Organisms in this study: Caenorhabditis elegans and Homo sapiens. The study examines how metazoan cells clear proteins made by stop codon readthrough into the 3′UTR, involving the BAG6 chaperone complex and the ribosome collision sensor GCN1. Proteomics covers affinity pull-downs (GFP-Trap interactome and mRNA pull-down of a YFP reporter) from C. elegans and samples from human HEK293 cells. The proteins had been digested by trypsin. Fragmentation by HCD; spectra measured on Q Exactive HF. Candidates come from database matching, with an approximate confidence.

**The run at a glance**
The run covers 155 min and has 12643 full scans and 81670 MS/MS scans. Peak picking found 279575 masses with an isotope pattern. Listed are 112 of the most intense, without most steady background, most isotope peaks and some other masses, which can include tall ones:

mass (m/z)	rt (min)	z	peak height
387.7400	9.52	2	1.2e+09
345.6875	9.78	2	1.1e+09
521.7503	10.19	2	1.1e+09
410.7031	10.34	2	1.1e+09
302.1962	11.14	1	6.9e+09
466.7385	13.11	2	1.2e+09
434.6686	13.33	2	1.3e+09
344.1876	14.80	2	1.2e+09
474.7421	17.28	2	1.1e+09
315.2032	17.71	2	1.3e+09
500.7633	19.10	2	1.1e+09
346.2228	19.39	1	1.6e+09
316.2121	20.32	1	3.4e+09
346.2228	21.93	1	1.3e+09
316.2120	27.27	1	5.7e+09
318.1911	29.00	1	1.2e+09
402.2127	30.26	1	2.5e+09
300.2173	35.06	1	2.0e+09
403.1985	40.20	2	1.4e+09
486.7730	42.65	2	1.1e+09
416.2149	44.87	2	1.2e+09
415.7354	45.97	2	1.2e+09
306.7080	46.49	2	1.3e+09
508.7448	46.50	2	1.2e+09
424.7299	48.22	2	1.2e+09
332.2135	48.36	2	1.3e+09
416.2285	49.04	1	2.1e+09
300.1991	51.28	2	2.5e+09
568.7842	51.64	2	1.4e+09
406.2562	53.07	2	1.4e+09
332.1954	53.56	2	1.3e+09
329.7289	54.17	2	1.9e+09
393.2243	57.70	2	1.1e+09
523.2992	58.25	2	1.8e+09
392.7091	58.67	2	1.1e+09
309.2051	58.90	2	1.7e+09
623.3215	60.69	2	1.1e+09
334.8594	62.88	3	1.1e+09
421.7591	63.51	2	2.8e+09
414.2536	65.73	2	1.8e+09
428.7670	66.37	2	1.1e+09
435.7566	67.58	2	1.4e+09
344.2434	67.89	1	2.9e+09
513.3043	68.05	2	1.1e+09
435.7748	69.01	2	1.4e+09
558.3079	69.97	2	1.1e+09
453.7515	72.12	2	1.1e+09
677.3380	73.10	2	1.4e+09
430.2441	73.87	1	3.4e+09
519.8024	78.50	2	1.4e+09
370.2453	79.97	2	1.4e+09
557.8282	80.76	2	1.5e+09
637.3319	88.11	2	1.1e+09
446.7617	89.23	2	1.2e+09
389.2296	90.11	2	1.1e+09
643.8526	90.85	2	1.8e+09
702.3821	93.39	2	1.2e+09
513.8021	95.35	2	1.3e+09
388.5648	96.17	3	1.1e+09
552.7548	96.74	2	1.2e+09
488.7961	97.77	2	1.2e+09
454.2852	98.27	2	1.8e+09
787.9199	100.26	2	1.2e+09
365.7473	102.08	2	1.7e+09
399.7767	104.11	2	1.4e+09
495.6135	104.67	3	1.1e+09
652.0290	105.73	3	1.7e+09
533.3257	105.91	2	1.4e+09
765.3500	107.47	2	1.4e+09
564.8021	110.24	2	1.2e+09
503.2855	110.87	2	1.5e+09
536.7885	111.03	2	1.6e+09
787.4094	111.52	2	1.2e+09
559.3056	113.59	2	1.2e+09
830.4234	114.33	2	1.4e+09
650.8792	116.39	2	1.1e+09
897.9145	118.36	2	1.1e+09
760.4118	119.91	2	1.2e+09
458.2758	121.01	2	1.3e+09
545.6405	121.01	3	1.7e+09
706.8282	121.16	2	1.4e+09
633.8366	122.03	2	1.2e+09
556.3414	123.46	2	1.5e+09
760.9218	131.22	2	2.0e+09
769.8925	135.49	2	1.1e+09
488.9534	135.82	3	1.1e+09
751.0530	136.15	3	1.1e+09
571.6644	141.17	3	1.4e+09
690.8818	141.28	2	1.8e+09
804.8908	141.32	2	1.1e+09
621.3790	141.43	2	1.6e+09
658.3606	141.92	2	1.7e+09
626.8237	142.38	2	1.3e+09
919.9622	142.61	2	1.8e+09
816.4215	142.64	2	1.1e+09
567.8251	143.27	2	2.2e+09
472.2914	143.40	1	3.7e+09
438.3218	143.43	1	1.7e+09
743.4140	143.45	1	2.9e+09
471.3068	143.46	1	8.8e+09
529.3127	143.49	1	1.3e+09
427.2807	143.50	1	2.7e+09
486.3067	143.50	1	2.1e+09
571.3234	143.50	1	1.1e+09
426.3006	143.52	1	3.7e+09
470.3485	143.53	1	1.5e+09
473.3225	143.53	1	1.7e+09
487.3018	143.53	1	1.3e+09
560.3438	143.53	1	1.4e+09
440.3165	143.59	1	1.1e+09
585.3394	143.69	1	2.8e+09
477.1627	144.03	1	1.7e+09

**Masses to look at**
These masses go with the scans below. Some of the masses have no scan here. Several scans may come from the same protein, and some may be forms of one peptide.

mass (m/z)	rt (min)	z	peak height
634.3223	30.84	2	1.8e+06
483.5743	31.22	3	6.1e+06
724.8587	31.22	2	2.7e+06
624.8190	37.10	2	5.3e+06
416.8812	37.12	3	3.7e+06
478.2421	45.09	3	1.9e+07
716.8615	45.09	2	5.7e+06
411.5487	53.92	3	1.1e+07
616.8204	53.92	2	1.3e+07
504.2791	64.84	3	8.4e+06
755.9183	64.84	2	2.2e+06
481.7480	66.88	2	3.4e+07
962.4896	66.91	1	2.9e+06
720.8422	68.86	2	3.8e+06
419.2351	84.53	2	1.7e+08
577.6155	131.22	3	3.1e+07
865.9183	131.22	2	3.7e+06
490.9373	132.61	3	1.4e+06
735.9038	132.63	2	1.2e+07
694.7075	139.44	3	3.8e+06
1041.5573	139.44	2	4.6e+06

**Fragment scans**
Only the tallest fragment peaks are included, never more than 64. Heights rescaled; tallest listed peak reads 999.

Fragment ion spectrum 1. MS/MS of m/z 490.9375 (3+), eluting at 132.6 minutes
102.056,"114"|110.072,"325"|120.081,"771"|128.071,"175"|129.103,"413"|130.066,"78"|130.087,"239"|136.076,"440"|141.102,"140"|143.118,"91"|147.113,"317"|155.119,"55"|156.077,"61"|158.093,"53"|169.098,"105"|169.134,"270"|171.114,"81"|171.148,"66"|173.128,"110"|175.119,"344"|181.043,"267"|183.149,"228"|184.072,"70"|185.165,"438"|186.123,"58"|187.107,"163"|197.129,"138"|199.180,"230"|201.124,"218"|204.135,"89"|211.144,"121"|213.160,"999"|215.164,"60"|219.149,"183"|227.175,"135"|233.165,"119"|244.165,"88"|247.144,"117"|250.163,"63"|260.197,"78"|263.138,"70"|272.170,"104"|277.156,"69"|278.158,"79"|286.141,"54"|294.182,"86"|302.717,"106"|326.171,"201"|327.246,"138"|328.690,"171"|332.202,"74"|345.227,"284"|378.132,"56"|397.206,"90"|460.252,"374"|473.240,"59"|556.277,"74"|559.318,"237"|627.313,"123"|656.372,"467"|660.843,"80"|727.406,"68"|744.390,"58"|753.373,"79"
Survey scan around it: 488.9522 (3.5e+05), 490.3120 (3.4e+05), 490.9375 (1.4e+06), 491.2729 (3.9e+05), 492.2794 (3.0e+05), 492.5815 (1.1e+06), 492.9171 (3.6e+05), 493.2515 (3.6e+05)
Putative peptide: APIDFTVAPVDAVR
Match probability: 99%
Protein: Acetyl-CoA C-acetyltransferase (CELE_T02G5.7, Q22101)
Fragment ions:
120.081	imm(F)
141.102	a(2)
158.093	y(1)-NH3
169.098	b(2)
175.119	y(1)
286.141	internal VDA
326.171	internal PID
328.690	y(6)^2
345.227	y(3)
397.206	b(4)
460.252	y(4)
473.240	internal PIDF
559.318	y(5)
627.313	b(6)-H2O
656.372	y(6)
727.406	y(7)
744.390	b(7)

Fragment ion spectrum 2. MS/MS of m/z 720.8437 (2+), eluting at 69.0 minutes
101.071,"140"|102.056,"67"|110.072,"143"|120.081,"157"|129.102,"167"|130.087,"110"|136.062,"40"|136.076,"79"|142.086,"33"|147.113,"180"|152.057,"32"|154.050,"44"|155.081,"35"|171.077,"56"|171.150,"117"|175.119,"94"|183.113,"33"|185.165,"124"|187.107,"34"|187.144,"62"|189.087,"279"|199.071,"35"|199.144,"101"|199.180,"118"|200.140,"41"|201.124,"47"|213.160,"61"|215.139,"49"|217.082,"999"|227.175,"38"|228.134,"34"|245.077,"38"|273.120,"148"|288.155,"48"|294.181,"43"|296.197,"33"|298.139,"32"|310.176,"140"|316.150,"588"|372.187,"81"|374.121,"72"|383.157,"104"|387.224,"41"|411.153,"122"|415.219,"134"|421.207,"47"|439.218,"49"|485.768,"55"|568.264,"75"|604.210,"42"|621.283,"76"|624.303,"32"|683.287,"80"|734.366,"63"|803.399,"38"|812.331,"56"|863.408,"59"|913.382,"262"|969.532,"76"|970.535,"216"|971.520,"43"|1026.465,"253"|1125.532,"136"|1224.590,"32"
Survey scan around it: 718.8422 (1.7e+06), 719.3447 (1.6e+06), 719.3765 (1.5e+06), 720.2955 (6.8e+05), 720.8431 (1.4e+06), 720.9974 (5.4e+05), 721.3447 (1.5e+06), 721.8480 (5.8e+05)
Putative peptide: SEVVITEDEEYK
Match probability: 99%
Protein: Acetyl-CoA C-acetyltransferase (CELE_T02G5.7, Q22101)
Fragment ions:
102.056	imm(E)
129.102	y(1)-H2O
130.087	y(1)-NH3
136.076	imm(Y)
147.113	y(1)
171.150	internal VV-CO
185.165	internal VI-CO
187.144	internal IT-CO
189.087	a(2)
199.071	b(2)-H2O
199.144	internal VV
213.160	internal VI
215.139	internal IT
217.082	b(2)
245.077	internal ED
288.155	a(3)
298.139	b(3)-H2O
310.176	y(2)
316.150	b(3)
374.121	internal EDE
387.224	a(4)
415.219	b(4)
421.207	y(3)-H2O
439.218	y(3)
568.264	y(4)
683.287	y(5)
812.331	y(6)
913.382	y(7)
1026.465	y(8)
1125.532	y(9)
1224.590	y(10)

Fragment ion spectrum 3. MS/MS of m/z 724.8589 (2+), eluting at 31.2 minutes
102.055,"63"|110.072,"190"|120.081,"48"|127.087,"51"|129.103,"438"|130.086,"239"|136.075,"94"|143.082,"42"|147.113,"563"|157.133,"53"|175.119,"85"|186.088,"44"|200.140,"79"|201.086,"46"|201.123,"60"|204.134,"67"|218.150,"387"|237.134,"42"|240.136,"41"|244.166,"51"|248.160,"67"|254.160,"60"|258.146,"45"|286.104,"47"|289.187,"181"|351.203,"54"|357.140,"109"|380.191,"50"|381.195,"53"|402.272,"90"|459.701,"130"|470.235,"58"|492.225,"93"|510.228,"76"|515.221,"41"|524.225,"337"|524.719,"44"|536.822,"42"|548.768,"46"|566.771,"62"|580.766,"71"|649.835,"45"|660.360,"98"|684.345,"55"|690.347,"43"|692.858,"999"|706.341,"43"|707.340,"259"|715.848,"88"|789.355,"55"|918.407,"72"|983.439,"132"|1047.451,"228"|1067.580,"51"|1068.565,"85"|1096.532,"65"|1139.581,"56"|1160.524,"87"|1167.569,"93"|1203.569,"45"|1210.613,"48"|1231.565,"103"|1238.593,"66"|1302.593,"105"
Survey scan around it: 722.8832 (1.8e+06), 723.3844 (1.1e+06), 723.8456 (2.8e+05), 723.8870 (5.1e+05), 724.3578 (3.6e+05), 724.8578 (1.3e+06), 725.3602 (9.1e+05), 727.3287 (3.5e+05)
Putative peptide: PRSEM[+15.9949]TAEELAAK
Match probability: 99%
Protein: Probable small nuclear ribonucleoprotein Sm D2 (snr-4, Q18786)
Fragment ions:
102.055	imm(E)
129.103	y(1)-H2O
130.086	y(1)-NH3
143.082	internal AA
147.113	y(1)
200.140	y(2)-H2O
201.086	internal AE
201.123	y(2)-NH3
218.150	y(2)
237.134	b(2)-NH3
254.160	b(2)
289.187	y(3)
402.272	y(4)
459.701	b(8)^2
470.235	b(4)
515.221	b(9)-H2O^2
524.225	b(9)^2
580.766	b(10)^2
660.360	y(6)
692.858	prec-CH4SO^2
715.848	prec-H2O^2
789.355	b(7)
918.407	b(8)
983.439	b(9)-CH4SO
1047.451	b(9)
1096.532	b(10)-CH4SO
1160.524	b(10)
1167.569	b(11)-CH4SO
1203.569	a(11)
1231.565	b(11)
1302.593	b(12)

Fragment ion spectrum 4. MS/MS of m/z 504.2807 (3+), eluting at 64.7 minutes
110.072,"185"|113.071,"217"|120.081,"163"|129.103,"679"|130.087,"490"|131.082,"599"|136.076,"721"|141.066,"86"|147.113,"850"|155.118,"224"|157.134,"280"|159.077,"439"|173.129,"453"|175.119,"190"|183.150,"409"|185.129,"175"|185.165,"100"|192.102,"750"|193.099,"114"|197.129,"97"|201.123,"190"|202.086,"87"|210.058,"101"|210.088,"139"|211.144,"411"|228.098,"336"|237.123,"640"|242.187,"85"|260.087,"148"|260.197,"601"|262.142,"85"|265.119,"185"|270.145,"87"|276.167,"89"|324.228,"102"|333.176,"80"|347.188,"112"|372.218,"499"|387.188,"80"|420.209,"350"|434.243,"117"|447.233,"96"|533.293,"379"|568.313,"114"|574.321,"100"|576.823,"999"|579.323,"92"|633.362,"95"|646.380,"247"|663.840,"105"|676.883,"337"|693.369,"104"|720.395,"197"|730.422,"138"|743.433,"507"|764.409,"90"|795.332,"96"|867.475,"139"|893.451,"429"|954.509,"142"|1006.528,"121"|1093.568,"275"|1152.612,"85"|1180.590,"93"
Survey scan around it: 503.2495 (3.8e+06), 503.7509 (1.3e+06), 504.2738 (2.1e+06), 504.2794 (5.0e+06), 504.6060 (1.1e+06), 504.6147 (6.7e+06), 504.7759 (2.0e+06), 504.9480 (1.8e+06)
Putative peptide: ASSIPREPVNAELK
Match probability: 99%
Protein: Large ribosomal subunit protein mL42 (mrpl-42, G5EFZ7)
Fragment ions:
129.103	y(1)-H2O
130.087	y(1)-NH3
131.082	a(2)
141.066	b(2)-H2O
147.113	y(1)
159.077	b(2)
228.098	b(3)-H2O
242.187	y(2)-H2O
260.197	y(2)
568.313	y(10)-NH3^2
574.321	y(5)
576.823	y(10)^2
579.323	internal PREPV
633.362	y(11)^2
676.883	y(12)^2
693.369	internal PREPVN
720.395	y(13)^2

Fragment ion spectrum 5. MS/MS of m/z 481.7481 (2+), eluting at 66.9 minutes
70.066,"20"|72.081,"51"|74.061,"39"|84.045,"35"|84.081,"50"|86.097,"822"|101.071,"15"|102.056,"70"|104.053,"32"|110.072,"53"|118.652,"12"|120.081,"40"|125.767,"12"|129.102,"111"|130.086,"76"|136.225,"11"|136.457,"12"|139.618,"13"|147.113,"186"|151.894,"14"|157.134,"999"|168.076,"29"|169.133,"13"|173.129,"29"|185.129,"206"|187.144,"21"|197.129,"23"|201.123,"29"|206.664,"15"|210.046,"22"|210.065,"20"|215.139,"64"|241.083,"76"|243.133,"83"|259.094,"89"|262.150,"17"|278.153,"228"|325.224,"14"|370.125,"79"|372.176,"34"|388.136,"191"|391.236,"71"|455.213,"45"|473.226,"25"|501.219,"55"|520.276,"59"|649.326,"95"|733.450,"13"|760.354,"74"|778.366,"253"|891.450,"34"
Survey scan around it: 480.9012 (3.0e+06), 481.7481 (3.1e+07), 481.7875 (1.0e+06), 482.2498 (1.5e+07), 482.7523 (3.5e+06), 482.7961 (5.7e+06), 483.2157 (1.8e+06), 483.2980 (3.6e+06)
Putative peptide: ALEEEIMK
Match probability: 99%
Protein: NADH dehydrogenase [ubiquinone] 1 alpha subcomplex subunit 13 (ndua-13, O44955)
Fragment ions:
84.045	imm(E-H2O)
84.081	imm(K-NH3)
86.097	imm(L/I)
102.056	imm(E)
104.053	imm(M)
129.102	y(1)-H2O
130.086	y(1)-NH3
147.113	y(1)
157.134	a(2)
185.129	b(2)
215.139	internal LE-CO
241.083	internal EE-H2O
243.133	internal LE
259.094	internal EE
278.153	y(2)
370.125	internal EEE-H2O
372.176	internal LEE
388.136	internal EEE
391.236	y(3)
501.219	internal LEEE
520.276	y(4)
649.326	y(5)
760.354	y(6)-H2O
778.366	y(6)
891.450	y(7)

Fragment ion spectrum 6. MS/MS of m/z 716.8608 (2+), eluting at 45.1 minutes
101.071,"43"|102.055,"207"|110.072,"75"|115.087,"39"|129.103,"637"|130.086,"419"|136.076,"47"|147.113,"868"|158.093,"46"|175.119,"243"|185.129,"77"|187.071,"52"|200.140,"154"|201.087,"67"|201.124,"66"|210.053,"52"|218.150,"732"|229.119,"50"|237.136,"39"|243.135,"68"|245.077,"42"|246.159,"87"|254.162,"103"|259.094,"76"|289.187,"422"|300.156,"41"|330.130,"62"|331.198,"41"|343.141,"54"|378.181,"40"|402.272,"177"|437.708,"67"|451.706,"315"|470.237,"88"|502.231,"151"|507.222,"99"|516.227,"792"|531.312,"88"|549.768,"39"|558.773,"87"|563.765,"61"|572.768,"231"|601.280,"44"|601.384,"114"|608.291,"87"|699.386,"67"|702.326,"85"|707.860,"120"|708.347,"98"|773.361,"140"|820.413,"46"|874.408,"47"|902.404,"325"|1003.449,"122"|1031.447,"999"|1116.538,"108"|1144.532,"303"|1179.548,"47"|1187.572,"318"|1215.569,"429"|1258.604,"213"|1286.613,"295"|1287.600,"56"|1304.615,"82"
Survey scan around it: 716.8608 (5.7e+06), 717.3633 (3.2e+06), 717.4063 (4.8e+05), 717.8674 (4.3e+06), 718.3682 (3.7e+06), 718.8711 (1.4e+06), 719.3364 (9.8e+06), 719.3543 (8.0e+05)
Against scan 3, the neutral mass is about 16.00 Da lighter. Recurring here: that scan's b(2), b(4), y(1), y(2), y(3) and y(4). Moved by the same mass, divided by the ion's charge: that scan's b(7) to 773.361, b(8) to 902.404, b(8)^2 to 451.706, b(9) to 1031.447, b(9)^2 to 516.227.
Putative peptide: PRSEMTAEELAAK
Match probability: 99%
Protein: Probable small nuclear ribonucleoprotein Sm D2 (snr-4, Q18786)
Fragment ions:
102.055	imm(E)
129.103	y(1)-H2O
130.086	y(1)-NH3
147.113	y(1)
185.129	internal LA
200.140	y(2)-H2O
201.087	internal AE
201.124	y(2)-NH3
218.150	y(2)
237.136	b(2)-NH3
243.135	internal EL
254.162	b(2)
259.094	internal EE
289.187	y(3)
330.130	internal AEE
378.181	b(7)-H2O^2
402.272	y(4)
451.706	b(8)^2
470.237	b(4)
507.222	b(9)-H2O^2
516.227	b(9)^2
531.312	y(5)
563.765	b(10)-H2O^2
572.768	b(10)^2
601.280	b(5)
608.291	b(11)^2
702.326	b(6)
707.860	prec-H2O^2
708.347	prec-NH3^2
773.361	b(7)
874.408	a(8)
902.404	b(8)
1003.449	a(9)
1031.447	b(9)
1116.538	a(10)
1144.532	b(10)
1179.548	y(11)
1187.572	a(11)
1215.569	b(11)
1258.604	a(12)
1286.613	b(12)

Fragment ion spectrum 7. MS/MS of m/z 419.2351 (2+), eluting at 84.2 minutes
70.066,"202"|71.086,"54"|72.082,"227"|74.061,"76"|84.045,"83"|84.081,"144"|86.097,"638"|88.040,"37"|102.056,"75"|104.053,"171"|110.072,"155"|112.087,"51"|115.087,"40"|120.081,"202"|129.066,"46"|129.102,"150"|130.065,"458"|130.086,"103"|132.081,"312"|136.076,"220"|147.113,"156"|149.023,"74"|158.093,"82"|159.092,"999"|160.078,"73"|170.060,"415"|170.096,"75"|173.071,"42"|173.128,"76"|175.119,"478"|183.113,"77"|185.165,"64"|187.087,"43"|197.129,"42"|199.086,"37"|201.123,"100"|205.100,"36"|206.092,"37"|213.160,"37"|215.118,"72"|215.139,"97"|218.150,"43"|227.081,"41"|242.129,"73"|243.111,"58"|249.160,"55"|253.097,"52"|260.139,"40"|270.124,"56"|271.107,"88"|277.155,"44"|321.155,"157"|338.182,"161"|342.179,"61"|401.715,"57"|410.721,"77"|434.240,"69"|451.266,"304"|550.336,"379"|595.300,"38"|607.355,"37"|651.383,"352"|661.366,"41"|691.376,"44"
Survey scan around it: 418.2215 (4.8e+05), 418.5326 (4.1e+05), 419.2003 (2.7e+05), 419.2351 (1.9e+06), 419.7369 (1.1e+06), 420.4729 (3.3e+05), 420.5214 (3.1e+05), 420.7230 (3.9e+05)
Putative peptide: no peptide assigned

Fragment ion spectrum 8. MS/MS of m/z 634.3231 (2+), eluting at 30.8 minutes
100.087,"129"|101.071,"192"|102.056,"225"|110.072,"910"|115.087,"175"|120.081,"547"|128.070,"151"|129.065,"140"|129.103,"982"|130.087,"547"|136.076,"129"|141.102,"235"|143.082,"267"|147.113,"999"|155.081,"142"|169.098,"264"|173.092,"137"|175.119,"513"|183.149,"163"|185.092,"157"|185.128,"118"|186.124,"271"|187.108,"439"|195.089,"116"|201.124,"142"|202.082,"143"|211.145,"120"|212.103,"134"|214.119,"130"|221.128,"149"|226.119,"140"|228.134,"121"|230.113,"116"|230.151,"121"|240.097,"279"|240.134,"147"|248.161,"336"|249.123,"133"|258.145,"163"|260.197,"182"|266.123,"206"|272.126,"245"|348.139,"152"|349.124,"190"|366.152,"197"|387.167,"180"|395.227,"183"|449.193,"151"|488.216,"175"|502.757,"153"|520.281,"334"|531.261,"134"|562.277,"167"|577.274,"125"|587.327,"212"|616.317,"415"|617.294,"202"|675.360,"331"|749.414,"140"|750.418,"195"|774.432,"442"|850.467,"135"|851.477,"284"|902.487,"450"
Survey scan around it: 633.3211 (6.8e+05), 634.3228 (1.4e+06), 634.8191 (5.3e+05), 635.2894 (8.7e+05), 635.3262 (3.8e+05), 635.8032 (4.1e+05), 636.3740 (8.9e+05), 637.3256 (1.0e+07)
Putative peptide: NNHQVLINC[+57.0215]R
Match probability: 99%
Protein: Probable small nuclear ribonucleoprotein Sm D2 (snr-4, Q18786)
Fragment ions:
101.071	imm(Q)
110.072	imm(H)
175.119	y(1)
348.139	b(3)-H2O
349.124	b(3)-NH3
366.152	b(3)
449.193	y(3)
520.281	y(8)^2
562.277	y(4)
675.360	y(5)
774.432	y(6)
902.487	y(7)

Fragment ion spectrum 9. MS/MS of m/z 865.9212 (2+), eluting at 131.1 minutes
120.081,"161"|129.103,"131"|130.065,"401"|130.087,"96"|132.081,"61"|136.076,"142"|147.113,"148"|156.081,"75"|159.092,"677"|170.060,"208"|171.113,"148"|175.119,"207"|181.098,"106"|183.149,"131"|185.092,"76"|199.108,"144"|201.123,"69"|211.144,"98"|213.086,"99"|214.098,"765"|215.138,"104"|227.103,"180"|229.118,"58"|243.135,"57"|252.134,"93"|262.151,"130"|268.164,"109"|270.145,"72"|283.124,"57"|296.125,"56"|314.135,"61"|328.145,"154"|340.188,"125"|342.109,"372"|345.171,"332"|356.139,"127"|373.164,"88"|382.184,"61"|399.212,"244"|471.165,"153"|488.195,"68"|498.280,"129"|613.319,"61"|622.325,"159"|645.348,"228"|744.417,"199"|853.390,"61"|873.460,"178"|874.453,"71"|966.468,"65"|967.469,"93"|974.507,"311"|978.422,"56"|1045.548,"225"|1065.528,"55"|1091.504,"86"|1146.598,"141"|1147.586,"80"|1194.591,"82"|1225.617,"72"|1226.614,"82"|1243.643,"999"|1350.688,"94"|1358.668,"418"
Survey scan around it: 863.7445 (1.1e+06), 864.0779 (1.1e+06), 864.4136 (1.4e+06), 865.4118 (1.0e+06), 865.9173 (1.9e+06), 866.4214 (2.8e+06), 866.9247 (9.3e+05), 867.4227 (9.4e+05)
Putative peptide: WWDPTATEVFVHSR
Match probability: 99%
Protein: NADH dehydrogenase [ubiquinone] 1 alpha subcomplex subunit 13 (ndua-13, O44955)
Fragment ions:
120.081	imm(F)
159.092	imm(W)
171.113	internal PT-CO
175.119	y(1)
181.098	internal PT-H2O
185.092	internal DP-CO
199.108	internal PT
201.123	internal EV-CO
213.086	internal DP
229.118	internal EV
252.134	internal PTA-H2O
262.151	y(2)
270.145	internal PTA
296.125	internal DPT-H2O
314.135	internal DPT
345.171	a(2)
373.164	b(2)
382.184	y(3)-NH3
399.212	y(3)
488.195	b(3)
498.280	y(4)
613.319	y(11)-H2O^2
622.325	y(11)^2
645.348	y(5)
744.417	y(6)
873.460	y(7)
974.507	y(8)
1045.548	y(9)
1146.598	y(10)
1226.614	y(11)-NH3
1243.643	y(11)
1358.668	y(12)

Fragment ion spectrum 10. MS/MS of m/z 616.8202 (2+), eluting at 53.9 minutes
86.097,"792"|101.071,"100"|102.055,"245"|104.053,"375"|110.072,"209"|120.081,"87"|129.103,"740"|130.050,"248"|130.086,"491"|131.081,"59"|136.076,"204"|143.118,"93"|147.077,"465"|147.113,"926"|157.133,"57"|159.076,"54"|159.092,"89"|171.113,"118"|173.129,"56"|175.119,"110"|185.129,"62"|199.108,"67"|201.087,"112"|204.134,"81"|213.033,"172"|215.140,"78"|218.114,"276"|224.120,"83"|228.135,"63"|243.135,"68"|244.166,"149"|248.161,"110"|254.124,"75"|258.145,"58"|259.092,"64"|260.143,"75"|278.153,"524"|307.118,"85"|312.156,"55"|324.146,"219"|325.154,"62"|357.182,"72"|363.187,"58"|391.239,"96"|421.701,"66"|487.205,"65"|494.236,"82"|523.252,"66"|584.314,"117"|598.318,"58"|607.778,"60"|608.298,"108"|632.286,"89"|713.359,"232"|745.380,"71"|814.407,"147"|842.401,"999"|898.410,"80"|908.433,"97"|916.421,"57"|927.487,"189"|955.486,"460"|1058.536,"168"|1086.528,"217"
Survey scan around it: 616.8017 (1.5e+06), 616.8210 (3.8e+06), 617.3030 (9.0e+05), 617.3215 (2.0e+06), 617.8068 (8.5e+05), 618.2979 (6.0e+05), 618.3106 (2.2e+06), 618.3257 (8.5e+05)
Compared with scan 5, the neutral mass is about 270.14 Da heavier. Recurring here: that scan's y(1), y(2) and y(3).
Putative peptide: NRALEEEIMK
Match probability: 99%
Protein: NADH dehydrogenase [ubiquinone] 1 alpha subcomplex subunit 13 (ndua-13, O44955)
Fragment ions:
86.097	imm(L/I)
102.055	imm(E)
104.053	imm(M)
129.103	y(1)-H2O
130.086	y(1)-NH3
147.113	y(1)
157.133	internal AL-CO
185.129	internal AL
215.140	internal LE-CO
243.135	internal LE
254.124	b(2)-NH3
259.092	internal EE
260.143	y(2)-H2O
278.153	y(2)
357.182	b(6)^2
391.239	y(3)
421.701	b(7)^2
584.314	b(5)
713.359	b(6)
814.407	a(7)
842.401	b(7)
927.487	a(8)
955.486	b(8)
1058.536	a(9)
1086.528	b(9)

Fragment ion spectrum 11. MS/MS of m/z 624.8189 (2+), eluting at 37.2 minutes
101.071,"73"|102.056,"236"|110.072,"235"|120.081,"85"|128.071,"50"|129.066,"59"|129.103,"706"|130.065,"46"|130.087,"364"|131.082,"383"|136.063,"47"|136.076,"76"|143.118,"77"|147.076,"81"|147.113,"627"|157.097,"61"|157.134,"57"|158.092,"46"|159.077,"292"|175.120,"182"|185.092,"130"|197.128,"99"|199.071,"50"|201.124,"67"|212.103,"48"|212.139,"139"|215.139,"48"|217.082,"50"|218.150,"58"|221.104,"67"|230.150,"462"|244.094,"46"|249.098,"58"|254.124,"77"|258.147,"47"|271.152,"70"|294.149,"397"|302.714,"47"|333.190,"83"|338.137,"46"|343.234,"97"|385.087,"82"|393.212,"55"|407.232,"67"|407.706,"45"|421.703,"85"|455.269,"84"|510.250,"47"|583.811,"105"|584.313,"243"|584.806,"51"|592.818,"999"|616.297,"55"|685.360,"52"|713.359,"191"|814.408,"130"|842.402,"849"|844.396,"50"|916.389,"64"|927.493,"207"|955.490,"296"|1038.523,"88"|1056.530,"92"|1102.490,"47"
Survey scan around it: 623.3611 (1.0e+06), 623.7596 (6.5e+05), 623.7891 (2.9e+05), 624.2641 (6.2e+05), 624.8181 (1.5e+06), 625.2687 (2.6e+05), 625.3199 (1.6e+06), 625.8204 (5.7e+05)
Compared with scan 10, the neutral mass is about 16.00 Da heavier. Shared peaks include scan 10's b(5), b(6), b(7), b(7)^2, b(8) and y(1). Moved by the same mass: scan 10's y(2) to 294.149, y(3) to 407.232.
Putative peptide: NRALEEEIM[+15.9949]K
Match probability: 99%
Protein: NADH dehydrogenase [ubiquinone] 1 alpha subcomplex subunit 13 (ndua-13, O44955)
Fragment ions:
102.056	imm(E)
129.103	y(1)-H2O
130.087	y(1)-NH3
147.113	y(1)
230.150	y(2)-CH4SO
254.124	b(2)-NH3
271.152	b(2)
294.149	y(2)
343.234	y(3)-CH4SO
407.232	y(3)
421.703	b(7)^2
455.269	b(4)
584.313	b(5)
592.818	prec-CH4SO^2
616.297	prec-NH3^2
685.360	a(6)
713.359	b(6)
814.408	a(7)
842.402	b(7)
927.493	a(8)
955.490	b(8)
1038.523	b(9)-CH4SO

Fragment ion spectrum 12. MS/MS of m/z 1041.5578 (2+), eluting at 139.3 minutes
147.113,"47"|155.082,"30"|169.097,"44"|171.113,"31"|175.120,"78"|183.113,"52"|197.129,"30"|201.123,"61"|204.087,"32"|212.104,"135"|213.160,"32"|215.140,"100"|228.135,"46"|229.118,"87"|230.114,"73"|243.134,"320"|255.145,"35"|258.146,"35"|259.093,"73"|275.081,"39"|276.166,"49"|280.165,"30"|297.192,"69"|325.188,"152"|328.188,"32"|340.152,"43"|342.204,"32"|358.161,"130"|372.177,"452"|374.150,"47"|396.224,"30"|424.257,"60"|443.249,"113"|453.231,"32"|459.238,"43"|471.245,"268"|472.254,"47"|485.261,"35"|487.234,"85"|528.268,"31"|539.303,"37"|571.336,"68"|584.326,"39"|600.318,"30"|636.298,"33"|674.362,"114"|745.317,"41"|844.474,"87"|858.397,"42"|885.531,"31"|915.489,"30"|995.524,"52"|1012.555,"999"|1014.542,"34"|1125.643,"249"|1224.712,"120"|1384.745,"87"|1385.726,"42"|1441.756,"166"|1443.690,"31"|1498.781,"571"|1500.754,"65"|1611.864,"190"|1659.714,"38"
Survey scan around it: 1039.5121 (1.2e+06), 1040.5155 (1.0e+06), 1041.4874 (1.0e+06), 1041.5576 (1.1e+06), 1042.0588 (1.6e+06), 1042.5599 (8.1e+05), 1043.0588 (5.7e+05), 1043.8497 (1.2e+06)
Putative peptide: IEEVIGGC[+57.0215]VLPAGLGQNVTR
Match probability: 99%
Protein: Acetyl-CoA C-acetyltransferase (CELE_T02G5.7, Q22101)
Fragment ions:
169.097	internal PA
171.113	internal IG
175.120	y(1)
183.113	internal VT-H2O
201.123	internal VT
213.160	internal VI
215.140	a(2)
228.135	internal IGG
229.118	internal EV
243.134	b(2)
259.093	internal EE
275.081	internal GGC[+57.0215]
276.166	y(2)
340.152	internal EEV-H2O
342.204	internal EVI
358.161	internal EEV
372.177	b(3)
374.150	internal GGC[+57.0215]V
396.224	internal PAGLG
443.249	a(4)
453.231	b(4)-H2O
471.245	b(4)
472.254	y(4)-NH3
584.326	b(5)
600.318	y(5)-NH3
674.362	y(6)
844.474	y(8)
858.397	b(8)
915.489	y(9)
995.524	y(10)-NH3
1012.555	y(10)
1125.643	y(11)
1224.712	y(12)
1384.745	y(13)
1441.756	y(14)
1498.781	y(15)
1611.864	y(16)

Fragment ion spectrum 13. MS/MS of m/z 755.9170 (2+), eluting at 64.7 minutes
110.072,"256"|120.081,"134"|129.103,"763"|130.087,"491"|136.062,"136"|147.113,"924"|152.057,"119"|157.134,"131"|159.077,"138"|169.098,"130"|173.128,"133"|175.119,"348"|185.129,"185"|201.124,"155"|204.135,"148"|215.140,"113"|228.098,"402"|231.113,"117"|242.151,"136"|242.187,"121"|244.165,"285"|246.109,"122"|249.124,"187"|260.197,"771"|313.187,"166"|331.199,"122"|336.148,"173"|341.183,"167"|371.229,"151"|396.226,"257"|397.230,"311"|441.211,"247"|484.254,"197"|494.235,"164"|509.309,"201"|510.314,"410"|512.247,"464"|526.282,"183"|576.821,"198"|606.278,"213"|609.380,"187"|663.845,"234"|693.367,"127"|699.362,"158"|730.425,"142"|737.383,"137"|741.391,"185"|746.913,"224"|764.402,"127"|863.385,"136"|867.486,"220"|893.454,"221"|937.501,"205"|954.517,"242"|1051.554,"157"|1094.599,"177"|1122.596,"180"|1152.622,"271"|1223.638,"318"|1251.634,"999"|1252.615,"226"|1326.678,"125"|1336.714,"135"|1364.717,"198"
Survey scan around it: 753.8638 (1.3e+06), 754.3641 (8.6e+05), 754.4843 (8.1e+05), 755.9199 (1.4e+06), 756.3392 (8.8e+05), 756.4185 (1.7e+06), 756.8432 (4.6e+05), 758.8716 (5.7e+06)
Same neutral mass as scan 4, in a different charge state and at about the same time. The peaks in common include that scan's b(2), y(1), y(2) and y(10)^2.
Putative peptide: ASSIPREPVNAELK
Match probability: 99%
Protein: Large ribosomal subunit protein mL42 (mrpl-42, G5EFZ7)
Fragment ions:
129.103	y(1)-H2O
130.087	y(1)-NH3
147.113	y(1)
159.077	b(2)
228.098	b(3)-H2O
242.187	y(2)-H2O
246.109	b(3)
260.197	y(2)
341.183	b(4)-H2O
371.229	y(3)-H2O
526.282	b(10)^2
576.821	y(10)^2
693.367	internal PREPVN
741.391	b(7)
746.913	prec-H2O^2
1051.554	b(10)
1094.599	a(11)
1122.596	b(11)
1223.638	a(12)
1251.634	b(12)
1364.717	b(13)

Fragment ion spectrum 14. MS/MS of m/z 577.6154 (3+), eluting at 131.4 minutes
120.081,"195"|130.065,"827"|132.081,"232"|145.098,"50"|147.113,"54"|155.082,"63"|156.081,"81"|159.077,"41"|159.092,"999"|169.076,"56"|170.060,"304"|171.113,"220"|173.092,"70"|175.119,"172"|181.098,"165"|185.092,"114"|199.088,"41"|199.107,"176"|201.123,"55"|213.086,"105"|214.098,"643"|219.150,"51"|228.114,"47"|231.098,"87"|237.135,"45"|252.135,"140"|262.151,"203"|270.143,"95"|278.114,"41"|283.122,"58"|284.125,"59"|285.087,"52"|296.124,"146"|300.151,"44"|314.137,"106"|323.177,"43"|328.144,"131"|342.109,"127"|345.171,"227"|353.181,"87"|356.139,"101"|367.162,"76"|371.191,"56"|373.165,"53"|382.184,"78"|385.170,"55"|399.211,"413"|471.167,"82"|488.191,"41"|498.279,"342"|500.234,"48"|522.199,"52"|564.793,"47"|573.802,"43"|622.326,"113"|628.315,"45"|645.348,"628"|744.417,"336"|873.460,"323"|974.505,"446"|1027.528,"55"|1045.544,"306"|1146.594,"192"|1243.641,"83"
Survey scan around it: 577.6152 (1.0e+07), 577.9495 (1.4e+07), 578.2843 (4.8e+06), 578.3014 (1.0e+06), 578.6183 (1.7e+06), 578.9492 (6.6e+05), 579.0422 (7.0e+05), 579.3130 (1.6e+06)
Same neutral mass as scan 9, in a different charge state and at about the same time. Shared peaks include that scan's y(5), y(6), y(7), y(8), y(9), y(10), y(11) and y(11)^2.
Putative peptide: WWDPTATEVFVHSR
Match probability: 99%
Protein: NADH dehydrogenase [ubiquinone] 1 alpha subcomplex subunit 13 (ndua-13, O44955)
Fragment ions:
120.081	imm(F)
145.098	internal TA-CO
155.082	internal TA-H2O
159.092	imm(W)
171.113	internal PT-CO
173.092	internal TA
175.119	y(1)
181.098	internal PT-H2O
185.092	internal DP-CO
199.107	internal PT
213.086	internal DP
231.098	internal TE
237.135	internal VH
252.135	internal PTA-H2O
262.151	y(2)
270.143	internal PTA
296.124	internal DPT-H2O
314.137	internal DPT
323.177	y(5)^2
345.171	a(2)
371.191	internal PTAT
373.165	b(2)
382.184	y(3)-NH3
385.170	internal DPTA
399.211	y(3)
488.191	b(3)
498.279	y(4)
500.234	internal PTATE
564.793	y(10)-H2O^2
573.802	y(10)^2
622.326	y(11)^2
628.315	y(5)-NH3
645.348	y(5)
744.417	y(6)
873.460	y(7)
974.505	y(8)
1027.528	y(9)-H2O
1045.544	y(9)
1146.594	y(10)
1243.641	y(11)

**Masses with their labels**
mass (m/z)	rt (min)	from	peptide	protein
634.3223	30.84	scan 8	NNHQVLINC[+57.0215]R	snr-4
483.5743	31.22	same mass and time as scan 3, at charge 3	PRSEM[+15.9949]TAEELAAK	snr-4
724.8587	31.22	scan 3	PRSEM[+15.9949]TAEELAAK	snr-4
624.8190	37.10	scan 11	NRALEEEIM[+15.9949]K	ndua-13
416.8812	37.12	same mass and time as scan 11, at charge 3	NRALEEEIM[+15.9949]K	ndua-13
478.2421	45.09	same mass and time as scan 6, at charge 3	PRSEMTAEELAAK	snr-4
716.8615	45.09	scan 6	PRSEMTAEELAAK	snr-4
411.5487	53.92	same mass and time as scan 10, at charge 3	NRALEEEIMK	ndua-13
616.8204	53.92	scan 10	NRALEEEIMK	ndua-13
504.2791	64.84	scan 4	ASSIPREPVNAELK	mrpl-42
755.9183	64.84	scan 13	ASSIPREPVNAELK	mrpl-42
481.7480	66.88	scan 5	ALEEEIMK	ndua-13
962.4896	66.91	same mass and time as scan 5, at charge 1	ALEEEIMK	ndua-13
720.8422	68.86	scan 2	SEVVITEDEEYK	Acetyl-CoA C-acetyltransferase (Q22101)
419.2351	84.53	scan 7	not assigned	-
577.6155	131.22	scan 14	WWDPTATEVFVHSR	ndua-13
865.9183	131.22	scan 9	WWDPTATEVFVHSR	ndua-13
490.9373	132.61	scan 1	APIDFTVAPVDAVR	Acetyl-CoA C-acetyltransferase (Q22101)
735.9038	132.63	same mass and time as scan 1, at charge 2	APIDFTVAPVDAVR	Acetyl-CoA C-acetyltransferase (Q22101)
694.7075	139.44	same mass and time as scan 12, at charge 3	IEEVIGGC[+57.0215]VLPAGLGQNVTR	Acetyl-CoA C-acetyltransferase (Q22101)
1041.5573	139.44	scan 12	IEEVIGGC[+57.0215]VLPAGLGQNVTR	Acetyl-CoA C-acetyltransferase (Q22101)

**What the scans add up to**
- Scans 1, 2 and 12: 3 peptides of Acetyl-CoA C-acetyltransferase (CELE_T02G5.7, Q22101). These scans cover residues 50-69, 209-220 and 284-297 of its 390 residues.
- Scans 3, 6 and 8: 2 peptides of Probable small nuclear ribonucleoprotein Sm D2 (snr-4, Q18786). These scans cover residues 7-19 and 38-47 of its 118 residues.
- Scans 5, 9, 10, 11 and 14: 3 peptides of NADH dehydrogenase [ubiquinone] 1 alpha subcomplex subunit 13 (ndua-13, O44955). These scans cover residues 91-100 and 123-136 of its 171 residues.